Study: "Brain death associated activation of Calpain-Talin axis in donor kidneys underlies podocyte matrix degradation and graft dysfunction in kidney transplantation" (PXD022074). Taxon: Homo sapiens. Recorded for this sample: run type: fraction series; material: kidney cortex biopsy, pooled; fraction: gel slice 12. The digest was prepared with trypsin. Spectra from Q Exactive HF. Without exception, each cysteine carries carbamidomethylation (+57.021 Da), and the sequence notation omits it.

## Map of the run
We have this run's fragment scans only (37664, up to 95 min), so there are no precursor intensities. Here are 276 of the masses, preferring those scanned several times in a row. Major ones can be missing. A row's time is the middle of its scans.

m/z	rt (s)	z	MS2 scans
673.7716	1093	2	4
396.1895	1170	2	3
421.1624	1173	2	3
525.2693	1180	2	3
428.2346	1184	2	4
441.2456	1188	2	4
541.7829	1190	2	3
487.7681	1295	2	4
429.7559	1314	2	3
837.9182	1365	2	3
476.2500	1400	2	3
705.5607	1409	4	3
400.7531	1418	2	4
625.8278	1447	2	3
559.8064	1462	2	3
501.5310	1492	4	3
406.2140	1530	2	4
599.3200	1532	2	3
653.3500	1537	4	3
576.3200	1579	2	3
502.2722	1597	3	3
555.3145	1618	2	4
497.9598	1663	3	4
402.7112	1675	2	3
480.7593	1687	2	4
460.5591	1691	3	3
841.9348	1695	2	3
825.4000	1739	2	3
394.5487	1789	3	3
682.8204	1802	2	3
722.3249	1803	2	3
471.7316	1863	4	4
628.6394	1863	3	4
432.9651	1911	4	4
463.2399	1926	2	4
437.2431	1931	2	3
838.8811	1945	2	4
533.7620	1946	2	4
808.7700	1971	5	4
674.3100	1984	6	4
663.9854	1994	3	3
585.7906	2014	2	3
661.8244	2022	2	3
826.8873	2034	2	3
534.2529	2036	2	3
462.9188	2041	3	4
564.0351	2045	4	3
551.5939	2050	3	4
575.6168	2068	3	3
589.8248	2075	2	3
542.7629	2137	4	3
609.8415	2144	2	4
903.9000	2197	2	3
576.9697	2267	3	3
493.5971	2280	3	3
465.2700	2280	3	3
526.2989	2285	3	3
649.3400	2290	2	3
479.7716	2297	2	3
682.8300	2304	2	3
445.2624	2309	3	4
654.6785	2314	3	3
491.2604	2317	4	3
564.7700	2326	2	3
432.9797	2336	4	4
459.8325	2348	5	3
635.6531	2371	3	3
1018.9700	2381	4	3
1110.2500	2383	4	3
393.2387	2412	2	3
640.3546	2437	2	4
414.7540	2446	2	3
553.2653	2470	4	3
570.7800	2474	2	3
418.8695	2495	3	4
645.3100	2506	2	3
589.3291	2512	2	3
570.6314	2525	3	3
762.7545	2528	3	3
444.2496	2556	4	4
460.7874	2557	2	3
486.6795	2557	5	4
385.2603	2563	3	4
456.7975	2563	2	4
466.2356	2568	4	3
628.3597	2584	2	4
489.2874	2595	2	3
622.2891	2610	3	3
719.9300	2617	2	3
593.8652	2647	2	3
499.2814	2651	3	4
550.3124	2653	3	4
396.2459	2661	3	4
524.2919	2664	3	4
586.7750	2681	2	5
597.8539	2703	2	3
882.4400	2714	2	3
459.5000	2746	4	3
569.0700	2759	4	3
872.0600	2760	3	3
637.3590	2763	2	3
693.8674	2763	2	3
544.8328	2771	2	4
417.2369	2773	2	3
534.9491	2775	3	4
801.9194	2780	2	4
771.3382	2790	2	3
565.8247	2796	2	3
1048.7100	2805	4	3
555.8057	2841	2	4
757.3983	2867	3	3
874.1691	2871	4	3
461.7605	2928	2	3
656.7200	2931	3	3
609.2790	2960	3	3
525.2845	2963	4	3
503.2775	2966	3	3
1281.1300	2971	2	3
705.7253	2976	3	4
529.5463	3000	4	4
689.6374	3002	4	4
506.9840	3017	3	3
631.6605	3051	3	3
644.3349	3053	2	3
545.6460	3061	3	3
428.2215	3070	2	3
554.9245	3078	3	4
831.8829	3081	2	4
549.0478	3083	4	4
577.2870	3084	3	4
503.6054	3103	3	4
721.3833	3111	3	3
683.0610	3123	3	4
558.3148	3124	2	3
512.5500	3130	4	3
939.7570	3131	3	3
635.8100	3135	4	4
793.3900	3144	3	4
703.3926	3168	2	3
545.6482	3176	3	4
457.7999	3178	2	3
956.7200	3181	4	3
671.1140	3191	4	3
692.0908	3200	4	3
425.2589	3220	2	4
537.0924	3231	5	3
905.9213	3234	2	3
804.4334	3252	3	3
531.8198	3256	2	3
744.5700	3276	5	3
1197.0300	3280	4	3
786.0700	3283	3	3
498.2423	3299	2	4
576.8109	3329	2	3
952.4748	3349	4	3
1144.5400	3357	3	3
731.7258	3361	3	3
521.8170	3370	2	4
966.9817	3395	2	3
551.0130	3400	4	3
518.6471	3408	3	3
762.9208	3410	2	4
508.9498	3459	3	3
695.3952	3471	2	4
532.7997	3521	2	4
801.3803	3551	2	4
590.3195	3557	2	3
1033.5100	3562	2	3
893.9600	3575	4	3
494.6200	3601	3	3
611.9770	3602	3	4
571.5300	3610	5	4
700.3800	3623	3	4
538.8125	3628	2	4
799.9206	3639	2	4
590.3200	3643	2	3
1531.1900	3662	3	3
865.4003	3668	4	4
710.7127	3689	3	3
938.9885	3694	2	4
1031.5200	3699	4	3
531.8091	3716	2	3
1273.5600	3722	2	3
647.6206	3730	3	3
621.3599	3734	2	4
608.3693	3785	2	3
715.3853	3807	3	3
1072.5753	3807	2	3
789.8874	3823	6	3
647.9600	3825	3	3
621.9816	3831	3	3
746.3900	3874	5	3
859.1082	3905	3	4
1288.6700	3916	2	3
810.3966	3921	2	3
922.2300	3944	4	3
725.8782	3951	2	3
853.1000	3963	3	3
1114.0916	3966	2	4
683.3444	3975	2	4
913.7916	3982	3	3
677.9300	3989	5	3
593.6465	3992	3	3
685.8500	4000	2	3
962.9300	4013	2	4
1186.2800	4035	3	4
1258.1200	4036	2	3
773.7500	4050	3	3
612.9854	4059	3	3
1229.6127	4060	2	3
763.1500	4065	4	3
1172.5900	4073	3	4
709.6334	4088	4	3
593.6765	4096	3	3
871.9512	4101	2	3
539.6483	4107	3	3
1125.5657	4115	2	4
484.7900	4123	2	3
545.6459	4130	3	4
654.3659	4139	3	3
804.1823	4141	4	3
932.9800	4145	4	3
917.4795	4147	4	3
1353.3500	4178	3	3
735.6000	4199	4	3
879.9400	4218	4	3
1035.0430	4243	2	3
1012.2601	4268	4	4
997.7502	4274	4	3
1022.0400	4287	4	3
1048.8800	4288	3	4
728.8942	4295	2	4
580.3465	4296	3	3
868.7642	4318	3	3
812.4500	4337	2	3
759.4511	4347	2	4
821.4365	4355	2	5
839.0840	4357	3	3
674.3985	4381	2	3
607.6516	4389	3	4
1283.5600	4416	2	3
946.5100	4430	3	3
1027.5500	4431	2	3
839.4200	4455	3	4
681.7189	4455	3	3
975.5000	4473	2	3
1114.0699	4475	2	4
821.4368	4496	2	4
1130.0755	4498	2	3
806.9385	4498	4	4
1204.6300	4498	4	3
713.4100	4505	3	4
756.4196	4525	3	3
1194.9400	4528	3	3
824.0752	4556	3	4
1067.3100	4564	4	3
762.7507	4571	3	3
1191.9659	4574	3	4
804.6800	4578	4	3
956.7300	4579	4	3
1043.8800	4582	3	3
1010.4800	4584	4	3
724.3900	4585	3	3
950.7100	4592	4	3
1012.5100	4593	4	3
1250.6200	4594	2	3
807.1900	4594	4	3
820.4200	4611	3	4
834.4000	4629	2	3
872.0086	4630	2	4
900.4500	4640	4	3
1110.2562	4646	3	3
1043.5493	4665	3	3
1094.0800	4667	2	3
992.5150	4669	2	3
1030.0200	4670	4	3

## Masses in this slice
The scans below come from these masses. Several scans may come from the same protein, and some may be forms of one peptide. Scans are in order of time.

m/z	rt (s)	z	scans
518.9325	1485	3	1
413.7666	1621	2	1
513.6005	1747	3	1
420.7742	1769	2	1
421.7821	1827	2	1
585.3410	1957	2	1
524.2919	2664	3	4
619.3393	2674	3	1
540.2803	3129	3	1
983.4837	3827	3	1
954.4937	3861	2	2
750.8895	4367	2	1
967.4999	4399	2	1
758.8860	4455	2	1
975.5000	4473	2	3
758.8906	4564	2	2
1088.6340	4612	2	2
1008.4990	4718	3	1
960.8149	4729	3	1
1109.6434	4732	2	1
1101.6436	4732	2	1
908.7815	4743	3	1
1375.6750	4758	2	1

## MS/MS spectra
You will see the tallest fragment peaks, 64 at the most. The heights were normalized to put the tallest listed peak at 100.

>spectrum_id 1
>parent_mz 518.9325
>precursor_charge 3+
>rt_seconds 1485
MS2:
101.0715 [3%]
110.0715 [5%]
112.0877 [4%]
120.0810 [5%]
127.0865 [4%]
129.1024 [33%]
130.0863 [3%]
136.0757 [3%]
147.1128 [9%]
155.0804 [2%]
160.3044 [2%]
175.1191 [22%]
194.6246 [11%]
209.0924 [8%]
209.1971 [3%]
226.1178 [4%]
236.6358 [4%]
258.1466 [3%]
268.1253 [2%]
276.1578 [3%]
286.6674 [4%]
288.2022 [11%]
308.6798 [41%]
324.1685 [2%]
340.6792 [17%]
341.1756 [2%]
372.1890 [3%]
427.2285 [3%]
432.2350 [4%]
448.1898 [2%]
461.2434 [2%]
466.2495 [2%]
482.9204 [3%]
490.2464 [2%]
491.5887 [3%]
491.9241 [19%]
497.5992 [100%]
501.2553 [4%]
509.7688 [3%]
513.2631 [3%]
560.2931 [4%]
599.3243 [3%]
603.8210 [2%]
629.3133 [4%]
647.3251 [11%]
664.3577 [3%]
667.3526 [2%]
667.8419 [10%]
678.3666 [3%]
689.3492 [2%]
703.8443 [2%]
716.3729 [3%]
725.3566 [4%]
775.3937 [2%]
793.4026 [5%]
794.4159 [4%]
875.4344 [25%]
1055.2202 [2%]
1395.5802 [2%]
Matched peaks:
101.0715	immonium Q
112.0877	immonium R-NH3
120.0810	immonium F
175.1191	y1
308.6798	y5-CH4SO++
324.1685	b5++
340.6792	y5++
432.2350	b3
497.5992	prec-CH4SO+++
560.2931	b4
629.3133	b5-H2O
647.3251	b5
875.4344	b7
Potential peptides:
1. RQFQSLDTTM(ox)RR (highly likely)
Source protein: Formimidoyltransferase-cyclodeaminase (FTCD, O95954)

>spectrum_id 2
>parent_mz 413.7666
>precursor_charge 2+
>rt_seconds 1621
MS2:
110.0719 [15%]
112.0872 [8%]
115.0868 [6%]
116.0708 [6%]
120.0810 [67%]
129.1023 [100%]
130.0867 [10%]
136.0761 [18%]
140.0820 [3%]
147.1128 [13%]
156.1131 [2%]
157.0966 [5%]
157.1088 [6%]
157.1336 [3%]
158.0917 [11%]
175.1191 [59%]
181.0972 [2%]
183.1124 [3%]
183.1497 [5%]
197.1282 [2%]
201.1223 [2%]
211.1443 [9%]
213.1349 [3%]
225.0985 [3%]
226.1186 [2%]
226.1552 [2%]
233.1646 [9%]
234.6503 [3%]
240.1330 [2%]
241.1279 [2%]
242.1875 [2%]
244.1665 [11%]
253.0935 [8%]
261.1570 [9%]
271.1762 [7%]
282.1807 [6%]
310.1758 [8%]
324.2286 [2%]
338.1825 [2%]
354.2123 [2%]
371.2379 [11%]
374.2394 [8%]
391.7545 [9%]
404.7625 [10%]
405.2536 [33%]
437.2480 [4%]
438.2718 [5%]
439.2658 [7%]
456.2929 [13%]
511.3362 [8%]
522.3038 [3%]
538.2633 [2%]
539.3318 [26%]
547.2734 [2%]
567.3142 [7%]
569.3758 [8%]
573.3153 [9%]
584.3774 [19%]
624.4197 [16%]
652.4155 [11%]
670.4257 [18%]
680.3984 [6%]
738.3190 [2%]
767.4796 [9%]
Matched peaks:
112.0872	immonium R-NH3
157.1088	y1-H2O
158.0917	y1-NH3
175.1191	y1
234.6503	b4++
241.1279	b2-NH3
271.1762	y2-NH3
282.1807	LPA internal
354.2123	b3-NH3
371.2379	b3
404.7625	prec-H2O++
405.2536	prec-NH3++
439.2658	y4-NH3
456.2929	y4
511.3362	a5
522.3038	b5-NH3
539.3318	b5
569.3758	y5
624.4197	a6
652.4155	b6
670.4257	y6
Potential peptides:
1. RTLPAIR (almost certain)
Source protein: Formimidoyltransferase-cyclodeaminase (FTCD, O95954)

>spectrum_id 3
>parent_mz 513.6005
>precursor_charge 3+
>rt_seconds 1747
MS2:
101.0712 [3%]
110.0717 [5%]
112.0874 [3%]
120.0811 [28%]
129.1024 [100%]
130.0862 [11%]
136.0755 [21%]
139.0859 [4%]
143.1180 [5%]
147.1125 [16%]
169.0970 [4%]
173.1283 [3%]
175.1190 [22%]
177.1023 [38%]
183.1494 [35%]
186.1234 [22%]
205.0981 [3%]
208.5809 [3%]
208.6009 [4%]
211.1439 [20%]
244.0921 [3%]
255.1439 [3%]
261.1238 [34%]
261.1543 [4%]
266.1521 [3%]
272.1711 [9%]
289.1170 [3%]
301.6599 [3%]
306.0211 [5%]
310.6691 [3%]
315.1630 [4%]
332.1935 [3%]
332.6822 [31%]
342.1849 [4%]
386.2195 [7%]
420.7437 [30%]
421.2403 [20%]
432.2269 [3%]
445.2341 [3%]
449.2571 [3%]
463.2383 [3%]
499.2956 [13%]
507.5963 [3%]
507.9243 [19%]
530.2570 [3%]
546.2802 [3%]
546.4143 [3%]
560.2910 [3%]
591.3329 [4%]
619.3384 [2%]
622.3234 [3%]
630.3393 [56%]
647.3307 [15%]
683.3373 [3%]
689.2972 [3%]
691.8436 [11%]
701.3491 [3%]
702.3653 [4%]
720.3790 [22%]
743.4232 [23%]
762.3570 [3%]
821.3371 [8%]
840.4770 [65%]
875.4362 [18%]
Compared with scan 1, this peptide measures about 16.00 Da lighter. Shared peaks include scan 1's b3, b4, b5, b7 and y1. Moved by the same mass, divided by the ion's charge: scan 1's y5++ to 332.6822.
Matched peaks:
101.0712	immonium Q
112.0874	immonium R-NH3
120.0811	immonium F
175.1190	y1
315.1630	b5-H2O++
332.6822	y5++
432.2269	b3
445.2341	y3-NH3
507.5963	prec-H2O+++
507.9243	prec-NH3+++
530.2570	b9-H2O++
546.2802	y4-NH3
560.2910	b4
647.3307	b5
683.3373	y11-NH3++
691.8436	y11++
762.3570	y6-NH3
875.4362	b7
Potential peptides:
1. RQFQSLDTTMRR (almost certain)
Source protein: Formimidoyltransferase-cyclodeaminase (FTCD, O95954)
Looks chimeric with: GKPLMLNPR [z=2] - b2 186.1234, y2 272.1711, y4 499.2956, y5 630.3393, y6 743.4232, y7 840.4770

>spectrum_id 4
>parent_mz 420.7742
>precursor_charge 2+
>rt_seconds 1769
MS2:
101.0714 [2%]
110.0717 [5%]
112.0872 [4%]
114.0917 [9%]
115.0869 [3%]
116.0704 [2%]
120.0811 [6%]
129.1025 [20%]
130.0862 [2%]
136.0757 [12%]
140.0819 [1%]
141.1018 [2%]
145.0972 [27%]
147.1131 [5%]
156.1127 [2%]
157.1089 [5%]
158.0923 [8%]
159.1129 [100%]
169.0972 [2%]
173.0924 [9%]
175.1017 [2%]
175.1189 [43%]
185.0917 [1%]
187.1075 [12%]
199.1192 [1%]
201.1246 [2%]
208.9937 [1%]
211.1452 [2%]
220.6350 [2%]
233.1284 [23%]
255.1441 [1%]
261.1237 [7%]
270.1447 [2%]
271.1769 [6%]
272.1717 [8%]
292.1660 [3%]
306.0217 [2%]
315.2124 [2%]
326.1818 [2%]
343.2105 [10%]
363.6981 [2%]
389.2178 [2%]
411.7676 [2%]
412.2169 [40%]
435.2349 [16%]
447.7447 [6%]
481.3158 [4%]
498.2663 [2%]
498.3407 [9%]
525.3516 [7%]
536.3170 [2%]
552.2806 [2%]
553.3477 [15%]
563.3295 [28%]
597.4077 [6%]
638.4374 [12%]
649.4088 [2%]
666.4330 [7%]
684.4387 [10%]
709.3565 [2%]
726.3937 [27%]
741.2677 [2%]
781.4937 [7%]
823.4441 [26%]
Matched peaks:
112.0872	immonium R-NH3
157.1089	y1-H2O
158.0923	y1-NH3
175.1189	y1
220.6350	b4++
271.1769	y2-NH3
315.2124	a3
326.1818	b3-NH3
343.2105	b3
411.7676	prec-H2O++
481.3158	y4-NH3
498.3407	y4
525.3516	a5
536.3170	b5-NH3
553.3477	b5
597.4077	y5
638.4374	a6
649.4088	b6-NH3
666.4330	b6
684.4387	y6
Potential peptides:
1. RSVPLLR (almost certain)
Source protein: FAST kinase domain-containing protein 4 (TBRG4, Q969Z0)

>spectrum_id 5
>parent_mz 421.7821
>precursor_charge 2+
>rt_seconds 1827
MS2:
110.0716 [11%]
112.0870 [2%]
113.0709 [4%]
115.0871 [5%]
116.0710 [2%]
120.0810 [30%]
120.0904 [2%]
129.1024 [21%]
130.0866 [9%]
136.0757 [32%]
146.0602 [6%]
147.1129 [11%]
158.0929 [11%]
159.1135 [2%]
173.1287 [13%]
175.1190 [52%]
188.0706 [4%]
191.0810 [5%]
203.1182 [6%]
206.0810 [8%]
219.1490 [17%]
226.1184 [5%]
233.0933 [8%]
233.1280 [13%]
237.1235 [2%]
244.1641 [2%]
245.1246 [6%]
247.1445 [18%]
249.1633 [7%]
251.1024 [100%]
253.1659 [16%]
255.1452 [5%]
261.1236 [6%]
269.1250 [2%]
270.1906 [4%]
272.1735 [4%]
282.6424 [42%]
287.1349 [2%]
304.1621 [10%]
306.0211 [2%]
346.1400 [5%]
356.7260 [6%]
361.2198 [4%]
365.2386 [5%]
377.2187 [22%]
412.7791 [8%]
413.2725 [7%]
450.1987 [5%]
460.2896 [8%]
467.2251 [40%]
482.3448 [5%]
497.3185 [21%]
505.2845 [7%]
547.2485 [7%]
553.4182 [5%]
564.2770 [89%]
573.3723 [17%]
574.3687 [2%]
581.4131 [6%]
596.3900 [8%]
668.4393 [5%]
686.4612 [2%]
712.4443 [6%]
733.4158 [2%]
Matched peaks:
112.0870	immonium R-NH3
158.0929	y1-NH3
175.1190	y1
245.1246	y2-NH3
253.1659	b2-NH3
270.1906	b2
356.7260	y6-NH3++
361.2198	y3
365.2386	y6++
412.7791	prec-H2O++
413.2725	prec-NH3++
460.2896	y4
482.3448	b4
553.4182	a5
573.3723	y5
581.4131	b5
668.4393	b6
712.4443	y6-NH3
Potential peptides:
1. IRLVVSR (almost certain)
Source protein: Formimidoyltransferase-cyclodeaminase (FTCD, O95954)

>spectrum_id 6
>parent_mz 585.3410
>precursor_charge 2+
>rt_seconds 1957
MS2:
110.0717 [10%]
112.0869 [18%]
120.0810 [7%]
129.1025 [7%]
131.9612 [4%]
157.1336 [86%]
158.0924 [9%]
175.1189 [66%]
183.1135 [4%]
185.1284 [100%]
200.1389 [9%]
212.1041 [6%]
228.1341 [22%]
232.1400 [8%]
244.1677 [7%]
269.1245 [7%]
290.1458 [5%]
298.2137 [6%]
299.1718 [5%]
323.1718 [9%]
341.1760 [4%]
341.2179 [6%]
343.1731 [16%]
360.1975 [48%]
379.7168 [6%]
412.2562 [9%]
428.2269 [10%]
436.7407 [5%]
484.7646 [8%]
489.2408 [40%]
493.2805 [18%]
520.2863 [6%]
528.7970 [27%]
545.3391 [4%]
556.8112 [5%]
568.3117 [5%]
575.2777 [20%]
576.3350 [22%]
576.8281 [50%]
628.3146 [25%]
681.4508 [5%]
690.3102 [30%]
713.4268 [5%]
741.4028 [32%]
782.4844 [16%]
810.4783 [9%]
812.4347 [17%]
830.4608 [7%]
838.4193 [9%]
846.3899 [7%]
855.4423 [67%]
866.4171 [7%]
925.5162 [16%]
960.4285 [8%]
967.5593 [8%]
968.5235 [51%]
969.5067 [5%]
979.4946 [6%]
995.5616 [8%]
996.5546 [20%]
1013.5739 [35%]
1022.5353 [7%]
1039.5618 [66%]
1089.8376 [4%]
Matched peaks:
112.0869	immonium R-NH3
157.1336	a2
158.0924	y1-NH3
175.1189	y1
185.1284	b2
200.1389	LN-CO internal
228.1341	LN internal
232.1400	y2
298.2137	b3
299.1718	ALN internal
323.1718	y5++
341.2179	b6++
343.1731	y3-NH3
360.1975	y3
379.7168	y6++
412.2562	b4
428.2269	y7-NH3++
436.7407	y7++
484.7646	y8-NH3++
489.2408	y4
493.2805	y8++
520.2863	y9-NH3++
528.7970	y9++
576.3350	prec-H2O++
576.8281	prec-NH3++
628.3146	y5-NH3
681.4508	b6
741.4028	y6-NH3
782.4844	a7
810.4783	b7
855.4423	y7-NH3
967.5593	y8-H2O
968.5235	y8-NH3
995.5616	b9
1039.5618	y9-NH3
Potential peptides:
1. IALNLREQGR (almost certain)
Source protein: Formimidoyltransferase-cyclodeaminase (FTCD, O95954)

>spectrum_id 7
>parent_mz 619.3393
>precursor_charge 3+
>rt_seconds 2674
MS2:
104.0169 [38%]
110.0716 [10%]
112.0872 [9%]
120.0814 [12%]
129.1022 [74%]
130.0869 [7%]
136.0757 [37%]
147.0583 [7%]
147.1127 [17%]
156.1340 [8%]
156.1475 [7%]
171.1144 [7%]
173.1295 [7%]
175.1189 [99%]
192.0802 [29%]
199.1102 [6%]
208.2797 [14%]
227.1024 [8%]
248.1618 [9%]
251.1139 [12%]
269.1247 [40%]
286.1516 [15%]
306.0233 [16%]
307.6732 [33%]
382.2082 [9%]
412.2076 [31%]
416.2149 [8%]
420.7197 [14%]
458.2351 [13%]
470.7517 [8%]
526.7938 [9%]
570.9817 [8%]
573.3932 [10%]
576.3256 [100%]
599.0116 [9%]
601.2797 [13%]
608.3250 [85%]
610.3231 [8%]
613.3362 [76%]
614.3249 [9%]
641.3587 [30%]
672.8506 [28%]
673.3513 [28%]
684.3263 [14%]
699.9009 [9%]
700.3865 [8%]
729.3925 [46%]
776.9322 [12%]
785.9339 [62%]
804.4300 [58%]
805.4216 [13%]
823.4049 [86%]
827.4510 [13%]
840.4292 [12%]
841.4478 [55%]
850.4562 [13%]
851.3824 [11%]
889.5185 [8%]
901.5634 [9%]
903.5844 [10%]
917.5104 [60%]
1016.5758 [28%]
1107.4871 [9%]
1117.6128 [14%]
Matched peaks:
112.0872	immonium R-NH3
136.0757	immonium Y
175.1189	y1
227.1024	PE internal
269.1247	b2-NH3
286.1516	b2
307.6732	y5++
382.2082	b3-NH3
412.2076	y7-NH3++
420.7197	y7++
458.2351	y4
526.7938	y9++
576.3256	y14+++
608.3250	y10++
613.3362	prec-H2O+++
641.3587	b5
672.8506	y11++
673.3513	y11++ 13C
699.9009	b11++
729.3925	y12++
776.9322	b13++
785.9339	y13++
804.4300	b6
823.4049	y7-NH3
840.4292	y7
841.4478	b14++
889.5185	a7
917.5104	b7
1016.5758	b8
Potential peptides:
1. ERIIEYLVPERGPER (almost certain)
Source protein: Formimidoyltransferase-cyclodeaminase (FTCD, O95954)

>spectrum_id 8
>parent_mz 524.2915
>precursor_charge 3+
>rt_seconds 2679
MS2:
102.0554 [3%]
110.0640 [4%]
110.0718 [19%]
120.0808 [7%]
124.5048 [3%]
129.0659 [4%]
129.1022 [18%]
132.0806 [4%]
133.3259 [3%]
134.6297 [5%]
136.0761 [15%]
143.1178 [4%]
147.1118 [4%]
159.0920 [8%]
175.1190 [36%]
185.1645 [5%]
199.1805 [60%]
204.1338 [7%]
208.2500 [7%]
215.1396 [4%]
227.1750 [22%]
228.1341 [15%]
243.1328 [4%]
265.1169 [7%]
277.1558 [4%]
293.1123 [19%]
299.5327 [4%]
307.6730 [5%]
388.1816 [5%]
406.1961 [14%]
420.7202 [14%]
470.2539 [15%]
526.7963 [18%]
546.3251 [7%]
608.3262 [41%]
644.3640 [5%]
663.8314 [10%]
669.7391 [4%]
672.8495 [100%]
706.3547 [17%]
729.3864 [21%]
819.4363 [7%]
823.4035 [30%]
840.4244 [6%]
Relative to scan 7, this peptide measures about 285.14 Da lighter. The peaks in common include scan 7's y1, y5++, y7, y7++, y9++, y10++, y11++ and y12++.
Matched peaks:
102.0554	immonium E
136.0761	immonium Y
175.1190	y1
199.1805	a2
215.1396	IE-CO internal
227.1750	b2
243.1328	IE internal
265.1169	EY-CO internal
277.1558	YL internal
293.1123	EY internal
307.6730	y5++
406.1961	IEY internal
420.7202	y7++
470.2539	y8++
526.7963	y9++
608.3262	y10++
672.8495	y11++
729.3864	y12++
823.4035	y7-NH3
840.4244	y7
Potential peptides:
1. IIEYLVPERGPER (almost certain)
Source protein: Formimidoyltransferase-cyclodeaminase (FTCD, O95954)

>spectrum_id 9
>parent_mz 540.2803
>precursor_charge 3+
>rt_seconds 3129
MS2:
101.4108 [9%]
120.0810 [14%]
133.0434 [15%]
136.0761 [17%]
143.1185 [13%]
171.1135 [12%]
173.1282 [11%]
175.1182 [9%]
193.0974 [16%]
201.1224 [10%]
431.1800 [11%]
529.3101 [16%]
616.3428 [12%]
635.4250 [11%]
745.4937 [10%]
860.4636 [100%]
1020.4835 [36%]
Matched peaks:
120.0810	immonium F
133.0434	immonium C(cam)
143.1185	a2
171.1135	b2
173.1282	SL-CO internal
175.1182	y1
201.1224	SL internal
529.3101	y4
616.3428	y5
860.4636	y7
1020.4835	y8
Potential peptides:
1. LGLDSLCPFSPKER (highly likely)
Source protein: Formimidoyltransferase-cyclodeaminase (FTCD, O95954)

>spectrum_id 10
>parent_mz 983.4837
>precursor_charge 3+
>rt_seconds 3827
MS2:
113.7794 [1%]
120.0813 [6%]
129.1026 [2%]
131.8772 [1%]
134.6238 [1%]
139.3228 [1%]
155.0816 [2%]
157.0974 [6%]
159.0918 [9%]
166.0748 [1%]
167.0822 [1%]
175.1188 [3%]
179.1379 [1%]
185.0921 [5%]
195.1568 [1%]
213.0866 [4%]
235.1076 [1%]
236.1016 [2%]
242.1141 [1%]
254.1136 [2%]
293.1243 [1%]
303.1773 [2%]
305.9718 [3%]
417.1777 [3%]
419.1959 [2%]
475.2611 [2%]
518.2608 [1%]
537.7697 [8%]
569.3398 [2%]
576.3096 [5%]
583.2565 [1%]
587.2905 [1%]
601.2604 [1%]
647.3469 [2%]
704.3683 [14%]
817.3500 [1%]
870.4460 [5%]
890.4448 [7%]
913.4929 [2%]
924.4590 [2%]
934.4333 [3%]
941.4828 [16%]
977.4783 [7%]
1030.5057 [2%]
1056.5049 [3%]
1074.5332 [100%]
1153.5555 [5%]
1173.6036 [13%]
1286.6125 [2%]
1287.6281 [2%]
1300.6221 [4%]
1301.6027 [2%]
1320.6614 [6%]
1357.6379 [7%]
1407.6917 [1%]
Matched peaks:
120.0813	immonium F
155.0816	GP internal
157.0974	PS-CO internal
159.0918	immonium W
167.0822	PS-H2O internal
175.1188	y1
185.0921	PS internal
213.0866	PD internal
235.1076	SF internal
242.1141	GPS internal
303.1773	y3
417.1777	PDFG internal
475.2611	y5
518.2608	PSSFV internal
537.7697	y11++
569.3398	b5
576.3096	y6
601.2604	PDFGPS internal
647.3469	y7
704.3683	y8
870.4460	b7
890.4448	y9
913.4929	a8
924.4590	b8-NH3
941.4828	b8
977.4783	y10
1074.5332	y11
1153.5555	b10
1173.6036	y12
1300.6221	b11
1320.6614	y13
1407.6917	y14
Potential peptides:
1. KLQQADWAPDFGPSSFVPSWGATATGAR (almost certain)
Source protein: Formimidoyltransferase-cyclodeaminase (FTCD, O95954)

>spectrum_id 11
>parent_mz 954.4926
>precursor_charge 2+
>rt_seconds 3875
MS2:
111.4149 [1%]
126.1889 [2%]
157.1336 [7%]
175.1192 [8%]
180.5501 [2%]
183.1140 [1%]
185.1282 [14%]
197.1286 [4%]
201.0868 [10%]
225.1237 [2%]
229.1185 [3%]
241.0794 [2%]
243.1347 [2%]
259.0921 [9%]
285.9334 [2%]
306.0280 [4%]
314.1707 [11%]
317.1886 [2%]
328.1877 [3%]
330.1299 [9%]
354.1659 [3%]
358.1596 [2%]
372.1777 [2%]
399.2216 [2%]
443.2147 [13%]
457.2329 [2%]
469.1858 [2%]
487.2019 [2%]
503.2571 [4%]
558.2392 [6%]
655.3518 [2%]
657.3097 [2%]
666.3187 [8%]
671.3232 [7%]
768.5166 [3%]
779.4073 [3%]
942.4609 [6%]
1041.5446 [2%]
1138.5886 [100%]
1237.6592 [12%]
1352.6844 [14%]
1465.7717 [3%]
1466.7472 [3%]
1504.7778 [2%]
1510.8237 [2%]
Matched peaks:
157.1336	a2
175.1192	y1
185.1282	b2
197.1286	VP internal
201.0868	AE internal
225.1237	EL-H2O internal
229.1185	LD internal
241.0794	EE-H2O internal
243.1347	EL internal
259.0921	EE internal
314.1707	b3
317.1886	y3
328.1877	LDV internal
330.1299	AEE internal
354.1659	EEL-H2O internal
358.1596	ELD internal
372.1777	EEL internal
443.2147	b4
457.2329	ELDV internal
487.2019	EELD internal
503.2571	y5
666.3187	y6
671.3232	b6
779.4073	y7
942.4609	y8
1041.5446	y9
1138.5886	y10
1237.6592	y11
1352.6844	y12
1465.7717	y13
Potential peptides:
1. LAEELDVPVYLYGEAAR (almost certain)
Source protein: Formimidoyltransferase-cyclodeaminase (FTCD, O95954)

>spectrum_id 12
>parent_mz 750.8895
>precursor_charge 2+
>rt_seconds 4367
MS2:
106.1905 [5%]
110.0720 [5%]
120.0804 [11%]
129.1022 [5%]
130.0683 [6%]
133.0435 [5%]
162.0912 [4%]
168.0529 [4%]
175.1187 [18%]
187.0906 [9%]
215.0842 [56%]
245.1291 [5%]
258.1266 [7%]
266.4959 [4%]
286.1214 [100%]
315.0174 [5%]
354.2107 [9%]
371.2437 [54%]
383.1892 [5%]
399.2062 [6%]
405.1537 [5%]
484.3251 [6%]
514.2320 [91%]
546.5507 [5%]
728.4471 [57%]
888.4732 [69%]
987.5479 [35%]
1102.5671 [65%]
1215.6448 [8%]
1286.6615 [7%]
Matched peaks:
120.0804	immonium F
130.0683	a1
133.0435	immonium C(cam)
175.1187	y1
187.0906	a2
215.0842	b2
245.1291	PF internal
258.1266	a3
286.1214	b3
354.2107	y3-NH3
371.2437	y3
399.2062	b4
484.3251	y4
514.2320	b5
728.4471	y6
888.4732	y7
987.5479	y8
1102.5671	y9
1215.6448	y10
Potential peptides:
1. (+26)-MGALDVCPFIPVR (highly likely)
Source protein: Formimidoyltransferase-cyclodeaminase (FTCD, O95954)

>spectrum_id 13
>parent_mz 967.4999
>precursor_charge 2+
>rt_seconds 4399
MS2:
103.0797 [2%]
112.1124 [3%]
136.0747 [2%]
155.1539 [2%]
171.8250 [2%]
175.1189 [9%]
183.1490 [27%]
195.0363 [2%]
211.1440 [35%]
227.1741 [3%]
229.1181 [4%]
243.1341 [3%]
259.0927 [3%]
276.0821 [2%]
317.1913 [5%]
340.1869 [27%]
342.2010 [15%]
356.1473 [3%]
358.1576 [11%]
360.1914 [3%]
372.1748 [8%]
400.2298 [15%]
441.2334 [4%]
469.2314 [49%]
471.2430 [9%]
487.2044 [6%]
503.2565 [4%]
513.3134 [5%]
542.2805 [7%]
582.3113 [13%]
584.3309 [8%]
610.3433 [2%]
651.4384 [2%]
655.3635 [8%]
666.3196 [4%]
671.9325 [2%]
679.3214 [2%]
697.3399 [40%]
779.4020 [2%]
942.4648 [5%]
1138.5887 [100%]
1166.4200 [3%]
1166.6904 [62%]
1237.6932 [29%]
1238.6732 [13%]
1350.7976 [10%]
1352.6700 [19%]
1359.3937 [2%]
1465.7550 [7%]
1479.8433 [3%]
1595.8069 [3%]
Relative to scan 11, this peptide measures about 26.01 Da heavier. Shared peaks include that scan's y3, y5, y6, y7, y8, y10, y12 and y13. Shifted by that mass: that scan's b2 to 211.1440, b3 to 340.1869, b4 to 469.2314, b6 to 697.3399.
Matched peaks:
112.1124	a1
136.0747	immonium Y
175.1189	y1
183.1490	a2
211.1440	b2
229.1181	LD internal
243.1341	EL internal
259.0927	EE internal
317.1913	y3
340.1869	b3
358.1576	ELD internal
360.1914	PVY internal
372.1748	EEL internal
441.2334	a4
469.2314	b4
487.2044	EELD internal
503.2565	y5
582.3113	b5
666.3196	y6
679.3214	b6-H2O
697.3399	b6
779.4020	y7
942.4648	y8
1138.5887	y10
1352.6700	y12
1465.7550	y13
Potential peptides:
1. (+26)-LAEELDVPVYLYGEAAR (highly likely)
Source protein: Formimidoyltransferase-cyclodeaminase (FTCD, O95954)

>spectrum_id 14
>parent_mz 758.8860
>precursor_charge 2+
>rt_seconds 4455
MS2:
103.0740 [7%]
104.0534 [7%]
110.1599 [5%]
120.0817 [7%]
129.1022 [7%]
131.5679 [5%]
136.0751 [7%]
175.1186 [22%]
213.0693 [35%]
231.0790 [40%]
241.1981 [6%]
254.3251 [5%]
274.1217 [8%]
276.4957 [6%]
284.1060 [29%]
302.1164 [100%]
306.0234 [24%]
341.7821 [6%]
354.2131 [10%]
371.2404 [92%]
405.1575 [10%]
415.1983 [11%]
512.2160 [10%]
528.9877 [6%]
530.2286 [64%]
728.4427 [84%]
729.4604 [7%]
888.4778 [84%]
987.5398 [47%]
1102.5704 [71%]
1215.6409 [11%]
Compared with scan 12, this peptide measures about 15.99 Da heavier. The peaks in common include that scan's y1, y3, y6, y7, y8, y9 and y10. Moved by the same mass: that scan's b2 to 231.0790, b3 to 302.1164, b4 to 415.1983, b5 to 530.2286.
Matched peaks:
104.0534	immonium M
120.0817	immonium F
175.1186	y1
213.0693	b2-H2O
231.0790	b2
274.1217	a3
284.1060	b3-H2O
302.1164	b3
354.2131	y3-NH3
371.2404	y3
405.1575	CPF internal
415.1983	b4
512.2160	b5-H2O
530.2286	b5
728.4427	y6
888.4778	y7
987.5398	y8
1102.5704	y9
1215.6409	y10
Potential peptides:
1. (+26)-M(ox)GALDVCPFIPVR (more likely than not)
Source protein: Formimidoyltransferase-cyclodeaminase (FTCD, O95954), if the peptide is right

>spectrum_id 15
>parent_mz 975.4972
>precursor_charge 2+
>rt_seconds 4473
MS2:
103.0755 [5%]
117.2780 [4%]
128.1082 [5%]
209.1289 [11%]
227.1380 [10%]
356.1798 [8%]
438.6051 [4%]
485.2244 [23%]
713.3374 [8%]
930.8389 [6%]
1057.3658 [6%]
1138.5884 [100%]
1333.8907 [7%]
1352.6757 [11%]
Matched peaks:
128.1082	a1
209.1289	b2-H2O
227.1380	b2
356.1798	b3
485.2244	b4
713.3374	b6
1138.5884	y10
1352.6757	y12
Potential peptides:
1. (ac)-LAEELDVPVYLYGEAAR (about even)
Source protein: Formimidoyltransferase-cyclodeaminase (FTCD, O95954), if the peptide is right

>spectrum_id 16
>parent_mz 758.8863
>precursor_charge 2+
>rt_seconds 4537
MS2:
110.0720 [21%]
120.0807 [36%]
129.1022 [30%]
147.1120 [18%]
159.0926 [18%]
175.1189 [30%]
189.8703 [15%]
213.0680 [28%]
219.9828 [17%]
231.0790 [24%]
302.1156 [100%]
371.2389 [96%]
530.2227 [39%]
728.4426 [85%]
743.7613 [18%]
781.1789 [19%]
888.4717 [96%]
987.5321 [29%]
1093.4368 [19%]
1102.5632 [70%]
Compared with scan 12, this peptide measures about 15.99 Da heavier. Shared peaks include that scan's y1, y3, y6, y7, y8 and y9. Moved by the same mass: that scan's b2 to 231.0790, b3 to 302.1156, b5 to 530.2227.
Matched peaks:
120.0807	immonium F
175.1189	y1
213.0680	b2-H2O
231.0790	b2
302.1156	b3
371.2389	y3
530.2227	b5
728.4426	y6
888.4717	y7
987.5321	y8
1102.5632	y9
Potential peptides:
1. (+26)-M(ox)GALDVCPFIPVR (highly likely)
Source protein: Formimidoyltransferase-cyclodeaminase (FTCD, O95954)

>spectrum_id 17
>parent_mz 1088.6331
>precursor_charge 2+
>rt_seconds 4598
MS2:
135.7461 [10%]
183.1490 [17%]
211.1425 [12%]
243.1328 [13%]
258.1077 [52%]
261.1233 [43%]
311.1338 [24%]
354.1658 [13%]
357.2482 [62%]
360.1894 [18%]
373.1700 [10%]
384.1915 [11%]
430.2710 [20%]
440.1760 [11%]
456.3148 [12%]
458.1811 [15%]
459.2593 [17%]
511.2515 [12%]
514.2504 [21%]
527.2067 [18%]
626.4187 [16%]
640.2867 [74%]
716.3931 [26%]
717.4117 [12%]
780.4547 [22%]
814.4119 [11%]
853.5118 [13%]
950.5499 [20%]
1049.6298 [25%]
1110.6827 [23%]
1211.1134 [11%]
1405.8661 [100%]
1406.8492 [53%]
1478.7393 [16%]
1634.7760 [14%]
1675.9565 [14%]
Matched peaks:
311.1338	b3-H2O
357.2482	y3
440.1760	b4-H2O
456.3148	y4
458.1811	b4
626.4187	y6
640.2867	b6-H2O
1110.6827	y11
1405.8661	y14
Potential peptides:
1. EAQELSLPVVGSQLVGLVPLK (highly likely)
Source protein: Formimidoyltransferase-cyclodeaminase (FTCD, O95954)

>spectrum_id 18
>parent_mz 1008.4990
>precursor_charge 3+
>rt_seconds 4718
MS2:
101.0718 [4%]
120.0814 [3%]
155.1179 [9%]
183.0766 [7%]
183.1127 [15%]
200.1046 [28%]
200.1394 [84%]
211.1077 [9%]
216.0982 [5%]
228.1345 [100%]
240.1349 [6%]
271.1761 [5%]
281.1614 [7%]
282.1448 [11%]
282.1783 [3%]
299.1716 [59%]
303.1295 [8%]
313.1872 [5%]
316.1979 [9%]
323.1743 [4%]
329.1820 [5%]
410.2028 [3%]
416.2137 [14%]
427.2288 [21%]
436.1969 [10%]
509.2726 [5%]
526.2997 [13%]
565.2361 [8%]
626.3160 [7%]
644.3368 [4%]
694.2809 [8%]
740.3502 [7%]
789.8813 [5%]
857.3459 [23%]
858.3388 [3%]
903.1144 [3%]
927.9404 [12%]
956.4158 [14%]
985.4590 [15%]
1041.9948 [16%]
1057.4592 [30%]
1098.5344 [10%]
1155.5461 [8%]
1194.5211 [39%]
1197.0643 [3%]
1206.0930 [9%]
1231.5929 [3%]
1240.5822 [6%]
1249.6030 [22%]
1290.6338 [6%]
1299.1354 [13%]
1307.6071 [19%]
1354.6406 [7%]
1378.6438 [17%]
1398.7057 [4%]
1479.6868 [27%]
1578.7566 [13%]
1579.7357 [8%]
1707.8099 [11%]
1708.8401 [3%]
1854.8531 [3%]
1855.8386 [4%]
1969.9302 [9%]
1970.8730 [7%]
Matched peaks:
101.0718	immonium Q
120.0814	immonium F
200.1046	AQ internal
200.1394	a2
211.1077	b2-NH3
216.0982	TN internal
228.1345	b2
271.1761	a3
281.1614	b3-H2O
282.1448	b3-NH3
299.1716	b3
303.1295	STN internal
313.1872	LAQ internal
329.1820	TNL internal
410.2028	b4-NH3
416.2137	QVST internal
427.2288	b4
436.1969	y3
509.2726	b5-NH3
526.2997	b5
565.2361	y4
694.2809	y5
740.3502	y12++
789.8813	y13++
857.3459	y6
927.9404	y15++
956.4158	y7
985.4590	y16++
1041.9948	y17++
1057.4592	y8
1098.5344	y18++
1155.5461	y19++
1194.5211	y9
1197.0643	y20-H2O++
1206.0930	y20++
1240.5822	y21-H2O++
1249.6030	y21++
1290.6338	y22-NH3++
1299.1354	y22++
1307.6071	y10
1354.6406	y23-NH3++
1378.6438	y11
1479.6868	y12
1578.7566	y13
1707.8099	y14
1854.8531	y15
Potential peptides:
1. NLAQVSTNLLDFEVTALHTVYEETCR (almost certain)
Source protein: Formimidoyltransferase-cyclodeaminase (FTCD, O95954)

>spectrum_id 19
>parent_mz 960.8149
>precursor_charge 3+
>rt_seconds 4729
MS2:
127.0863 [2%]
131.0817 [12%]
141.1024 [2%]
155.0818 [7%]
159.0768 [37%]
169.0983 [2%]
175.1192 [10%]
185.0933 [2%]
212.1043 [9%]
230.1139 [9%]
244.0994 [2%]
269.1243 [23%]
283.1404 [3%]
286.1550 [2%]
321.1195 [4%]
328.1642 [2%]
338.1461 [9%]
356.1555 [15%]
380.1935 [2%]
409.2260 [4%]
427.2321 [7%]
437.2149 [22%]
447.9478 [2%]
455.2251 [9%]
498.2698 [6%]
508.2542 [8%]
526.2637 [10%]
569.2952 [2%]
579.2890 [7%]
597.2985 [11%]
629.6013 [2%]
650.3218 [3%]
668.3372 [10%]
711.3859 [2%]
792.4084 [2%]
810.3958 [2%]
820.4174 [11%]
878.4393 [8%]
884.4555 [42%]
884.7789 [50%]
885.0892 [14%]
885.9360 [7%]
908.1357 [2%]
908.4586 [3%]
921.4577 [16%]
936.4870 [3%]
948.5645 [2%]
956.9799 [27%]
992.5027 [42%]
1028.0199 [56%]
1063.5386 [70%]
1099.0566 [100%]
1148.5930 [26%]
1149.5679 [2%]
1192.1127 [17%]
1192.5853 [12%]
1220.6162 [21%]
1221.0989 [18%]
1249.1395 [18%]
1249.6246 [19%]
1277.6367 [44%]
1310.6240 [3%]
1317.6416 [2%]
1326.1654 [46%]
Matched peaks:
127.0863	PG-CO internal
131.0817	a2
141.1024	AP-CO internal
155.0818	PG internal
159.0768	b2
169.0983	AP internal
175.1192	y1
212.1043	b3-H2O
230.1139	b3
269.1243	PGGG internal
283.1404	APGG internal
356.1555	PGGGS internal
455.2251	PGGGSV internal
820.4174	y16++
885.9360	y17++
921.4577	y18++
956.9799	y19++
992.5027	y20++
1028.0199	y21++
1063.5386	y22++
1099.0566	y23++
1148.5930	y24++
1192.1127	y25++
1220.6162	y26++
1249.1395	y27++
1277.6367	y28++
1310.6240	y12-NH3
1317.6416	y29-NH3++
1326.1654	y29++
Potential peptides:
1. SAAPGGGSVAAAAAAMGAALGSMVGLMTYGRR (almost certain)
Source protein: Formimidoyltransferase-cyclodeaminase (FTCD, O95954)

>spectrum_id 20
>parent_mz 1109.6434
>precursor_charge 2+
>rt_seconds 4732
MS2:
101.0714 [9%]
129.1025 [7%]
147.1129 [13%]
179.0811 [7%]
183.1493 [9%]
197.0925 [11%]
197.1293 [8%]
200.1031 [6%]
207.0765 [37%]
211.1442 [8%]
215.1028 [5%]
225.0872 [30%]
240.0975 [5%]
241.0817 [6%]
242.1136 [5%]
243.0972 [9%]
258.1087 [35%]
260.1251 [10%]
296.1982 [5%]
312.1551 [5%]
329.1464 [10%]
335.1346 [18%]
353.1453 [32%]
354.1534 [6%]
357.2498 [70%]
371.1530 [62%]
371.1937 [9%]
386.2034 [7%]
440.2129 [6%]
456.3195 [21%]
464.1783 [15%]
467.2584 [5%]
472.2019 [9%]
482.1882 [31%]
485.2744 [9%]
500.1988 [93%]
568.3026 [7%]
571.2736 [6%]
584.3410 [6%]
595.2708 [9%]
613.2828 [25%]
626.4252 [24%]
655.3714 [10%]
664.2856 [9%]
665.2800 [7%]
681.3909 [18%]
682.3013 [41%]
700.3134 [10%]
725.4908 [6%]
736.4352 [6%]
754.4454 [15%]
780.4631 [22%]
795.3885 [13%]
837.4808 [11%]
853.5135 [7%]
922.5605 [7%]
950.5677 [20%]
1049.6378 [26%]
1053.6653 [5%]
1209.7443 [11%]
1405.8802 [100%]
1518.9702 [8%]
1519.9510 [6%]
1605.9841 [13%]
Relative to scan 17, this peptide measures about 42.02 Da heavier. Shared peaks include that scan's y3, y4, y6 and y14. Moved by the same mass: that scan's b4 to 500.1988.
Matched peaks:
101.0714	immonium Q
129.1025	y1-H2O
147.1129	y1
183.1493	LP-CO internal
197.1293	PV internal
200.1031	AQ internal
211.1442	LP internal
215.1028	a2
225.0872	b2-H2O
240.0975	QE-H2O internal
243.0972	b2
258.1087	QE internal
296.1982	PVV internal
329.1464	AQE internal
353.1453	b3-H2O
357.2498	y3
371.1530	b3
371.1937	QEL internal
386.2034	GSQL internal
456.3195	y4
472.2019	a4
482.1882	b4-H2O
500.1988	b4
595.2708	b5-H2O
613.2828	b5
626.4252	y6
682.3013	b6-H2O
700.3134	b6
725.4908	y7
795.3885	b7-H2O
1053.6653	y10
1209.7443	y12
1405.8802	y14
1518.9702	y15
1605.9841	y16
Potential peptides:
1. (ac)-EAQELSLPVVGSQLVGLVPLK (highly likely)
Source protein: Formimidoyltransferase-cyclodeaminase (FTCD, O95954)

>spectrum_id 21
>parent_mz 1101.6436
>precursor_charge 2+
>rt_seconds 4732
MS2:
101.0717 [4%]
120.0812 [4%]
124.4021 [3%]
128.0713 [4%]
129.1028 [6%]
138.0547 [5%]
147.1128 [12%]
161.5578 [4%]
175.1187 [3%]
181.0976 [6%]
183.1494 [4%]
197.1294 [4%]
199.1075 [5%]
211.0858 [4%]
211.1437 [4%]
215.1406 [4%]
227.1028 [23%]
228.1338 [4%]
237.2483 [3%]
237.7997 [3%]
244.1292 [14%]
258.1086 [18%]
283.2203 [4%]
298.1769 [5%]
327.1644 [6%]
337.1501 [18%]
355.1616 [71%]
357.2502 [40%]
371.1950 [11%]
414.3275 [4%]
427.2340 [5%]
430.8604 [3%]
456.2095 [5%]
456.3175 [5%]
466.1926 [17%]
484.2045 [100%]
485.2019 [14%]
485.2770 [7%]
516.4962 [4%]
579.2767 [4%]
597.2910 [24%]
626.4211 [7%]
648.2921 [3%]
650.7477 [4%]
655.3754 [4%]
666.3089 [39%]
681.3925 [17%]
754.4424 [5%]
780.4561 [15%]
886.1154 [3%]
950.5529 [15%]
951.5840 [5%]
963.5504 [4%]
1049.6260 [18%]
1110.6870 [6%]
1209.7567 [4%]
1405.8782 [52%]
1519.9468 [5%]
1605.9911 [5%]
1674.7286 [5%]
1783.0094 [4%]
Compared with scan 17, the neutral mass is about 26.02 Da heavier. The peaks in common include that scan's y3, y4, y6, y11 and y14. Shifted by that mass: that scan's b4 to 484.2045.
Matched peaks:
101.0717	immonium Q
128.0713	a1
129.1028	y1-H2O
147.1128	y1
183.1494	LP-CO internal
197.1294	PV internal
199.1075	a2
211.1437	LP internal
227.1028	b2
244.1292	VGS internal
258.1086	QE internal
298.1769	SLP internal
327.1644	a3
337.1501	b3-H2O
355.1616	b3
357.2502	y3
371.1950	QEL internal
456.2095	a4
456.3175	y4
466.1926	b4-H2O
484.2045	b4
579.2767	b5-H2O
597.2910	b5
626.4211	y6
666.3089	b6-H2O
1110.6870	y11
1209.7567	y12
1405.8782	y14
1605.9911	y16
Potential peptides:
1. (+26)-EAQELSLPVVGSQLVGLVPLK (highly likely)
Source protein: Formimidoyltransferase-cyclodeaminase (FTCD, O95954)

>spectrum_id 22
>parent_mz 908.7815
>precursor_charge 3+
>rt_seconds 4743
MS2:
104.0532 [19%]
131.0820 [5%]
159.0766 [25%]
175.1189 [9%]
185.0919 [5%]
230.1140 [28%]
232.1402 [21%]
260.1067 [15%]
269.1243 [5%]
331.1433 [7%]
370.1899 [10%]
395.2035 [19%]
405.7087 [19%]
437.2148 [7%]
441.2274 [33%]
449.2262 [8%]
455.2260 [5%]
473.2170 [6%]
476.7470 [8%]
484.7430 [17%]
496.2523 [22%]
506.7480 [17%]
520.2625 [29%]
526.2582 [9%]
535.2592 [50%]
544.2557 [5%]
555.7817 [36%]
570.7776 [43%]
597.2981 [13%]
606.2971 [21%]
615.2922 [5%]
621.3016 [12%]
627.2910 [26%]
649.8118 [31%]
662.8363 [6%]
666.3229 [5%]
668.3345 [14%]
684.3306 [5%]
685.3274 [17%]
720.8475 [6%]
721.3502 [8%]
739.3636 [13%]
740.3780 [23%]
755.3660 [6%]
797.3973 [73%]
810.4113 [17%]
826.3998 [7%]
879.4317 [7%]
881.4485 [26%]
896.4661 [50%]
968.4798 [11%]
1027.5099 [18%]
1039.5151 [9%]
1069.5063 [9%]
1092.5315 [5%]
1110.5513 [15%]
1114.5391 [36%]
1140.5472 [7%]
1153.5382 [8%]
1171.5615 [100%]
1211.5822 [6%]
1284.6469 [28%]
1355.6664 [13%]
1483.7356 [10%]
Against scan 19, this peptide measures about 156.10 Da lighter. Shared peaks include scan 19's b2, b3 and y1.
Matched peaks:
104.0532	immonium M
131.0820	a2
159.0766	b2
175.1189	y1
230.1140	b3
232.1402	y2
260.1067	AMG internal
269.1243	PGGG internal
331.1433	AAMG internal
395.2035	y3
455.2260	PGGGSV internal
496.2523	y4
627.2910	y5
666.3229	b9-H2O
684.3306	b9
740.3780	y6
755.3660	b10
797.3973	y7
826.3998	b11
879.4317	b12-H2O
896.4661	y8
968.4798	b13
1027.5099	y9
1039.5151	b14
1110.5513	b15
1114.5391	y10
1153.5382	y11-H2O
1171.5615	y11
1284.6469	y12
1483.7356	y15
Potential peptides:
1. SAAPGGGSVAAAAAAMGAALGSMVGLMTYGR (almost certain)
Source protein: Formimidoyltransferase-cyclodeaminase (FTCD, O95954)

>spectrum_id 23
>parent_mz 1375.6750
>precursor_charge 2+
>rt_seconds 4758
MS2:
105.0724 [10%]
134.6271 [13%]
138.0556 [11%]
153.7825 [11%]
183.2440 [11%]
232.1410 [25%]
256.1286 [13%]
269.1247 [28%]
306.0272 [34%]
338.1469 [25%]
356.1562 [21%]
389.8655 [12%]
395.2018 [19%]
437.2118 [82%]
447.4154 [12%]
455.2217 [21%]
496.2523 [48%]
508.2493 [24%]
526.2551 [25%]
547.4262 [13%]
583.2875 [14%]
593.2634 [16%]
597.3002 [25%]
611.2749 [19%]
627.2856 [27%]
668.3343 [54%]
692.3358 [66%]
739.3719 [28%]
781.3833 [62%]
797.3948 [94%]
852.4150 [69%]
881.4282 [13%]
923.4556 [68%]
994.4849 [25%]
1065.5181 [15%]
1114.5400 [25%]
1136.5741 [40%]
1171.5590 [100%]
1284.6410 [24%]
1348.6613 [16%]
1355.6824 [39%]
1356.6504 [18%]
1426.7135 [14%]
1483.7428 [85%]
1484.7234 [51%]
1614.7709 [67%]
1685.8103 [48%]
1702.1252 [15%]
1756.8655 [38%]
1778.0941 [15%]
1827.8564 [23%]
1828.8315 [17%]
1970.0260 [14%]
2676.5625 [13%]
Against scan 22, the neutral mass is about 26.01 Da heavier. Recurring here: scan 22's y3, y4, y5, y7, y10, y11, y12 and y15. Moved by the same mass: scan 22's b3 to 256.1286, b10 to 781.3833, b11 to 852.4150, b13 to 994.4849, b14 to 1065.5181.
Matched peaks:
232.1410	y2
256.1286	b3
269.1247	PGGG internal
356.1562	PGGGS internal
395.2018	y3
455.2217	PGGGSV internal
496.2523	y4
593.2634	b8-H2O
611.2749	b8
627.2856	y5
692.3358	b9-H2O
781.3833	b10
797.3948	y7
852.4150	b11
923.4556	b12
994.4849	b13
1065.5181	b14
1114.5400	y10
1136.5741	b15
1171.5590	y11
1284.6410	y12
1355.6824	y13
1426.7135	y14
1483.7428	y15
1614.7709	y16
1685.8103	y17
1756.8655	y18
1827.8564	y19
Potential peptides:
1. (+26)-SAAPGGGSVAAAAAAMGAALGSMVGLMTYGR (more likely than not)
Source protein: Formimidoyltransferase-cyclodeaminase (FTCD, O95954), if the peptide is right

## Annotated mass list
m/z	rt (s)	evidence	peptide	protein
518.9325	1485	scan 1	RQFQSLDTTM(ox)RR	FTCD
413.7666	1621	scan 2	RTLPAIR	FTCD
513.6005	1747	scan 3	RQFQSLDTTMRR	FTCD
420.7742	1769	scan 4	RSVPLLR	TBRG4
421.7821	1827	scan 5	IRLVVSR	FTCD
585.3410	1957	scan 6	IALNLREQGR	FTCD
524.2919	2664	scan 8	IIEYLVPERGPER	FTCD
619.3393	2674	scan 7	ERIIEYLVPERGPER	FTCD
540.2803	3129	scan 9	LGLDSLCPFSPKER	FTCD
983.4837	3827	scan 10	KLQQADWAPDFGPSSFVPSWGATATGAR	FTCD
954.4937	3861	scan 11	LAEELDVPVYLYGEAAR	FTCD
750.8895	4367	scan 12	(+26)-MGALDVCPFIPVR	FTCD
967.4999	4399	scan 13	(+26)-LAEELDVPVYLYGEAAR	FTCD
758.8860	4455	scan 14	(+26)-M(ox)GALDVCPFIPVR (uncertain)	FTCD, if the peptide is right
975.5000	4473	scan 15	(ac)-LAEELDVPVYLYGEAAR (only a guess)	FTCD, if the peptide is right
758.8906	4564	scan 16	(+26)-M(ox)GALDVCPFIPVR	FTCD
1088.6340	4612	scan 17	EAQELSLPVVGSQLVGLVPLK	FTCD
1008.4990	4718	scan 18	NLAQVSTNLLDFEVTALHTVYEETCR	FTCD
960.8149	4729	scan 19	SAAPGGGSVAAAAAAMGAALGSMVGLMTYGRR	FTCD
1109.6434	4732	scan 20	(ac)-EAQELSLPVVGSQLVGLVPLK	FTCD
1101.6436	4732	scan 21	(+26)-EAQELSLPVVGSQLVGLVPLK	FTCD
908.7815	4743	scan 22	SAAPGGGSVAAAAAAMGAALGSMVGLMTYGR	FTCD
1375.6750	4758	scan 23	(+26)-SAAPGGGSVAAAAAAMGAALGSMVGLMTYGR (uncertain)	FTCD, if the peptide is right

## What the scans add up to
- Scans 1, 2, 3, 5, 6, 7, 8, 9, 10, 11, 12, 13, 16, 17, 18, 19, 20, 21 and 22: 14 peptides of Formimidoyltransferase-cyclodeaminase (FTCD, O95954). These scans cover residues 85-97, 115-131, 136-142, 152-179, 199-208, 230-276, 300-333 and 351-393 of its 541 residues. Scans 14, 15 and 23 may belong here too.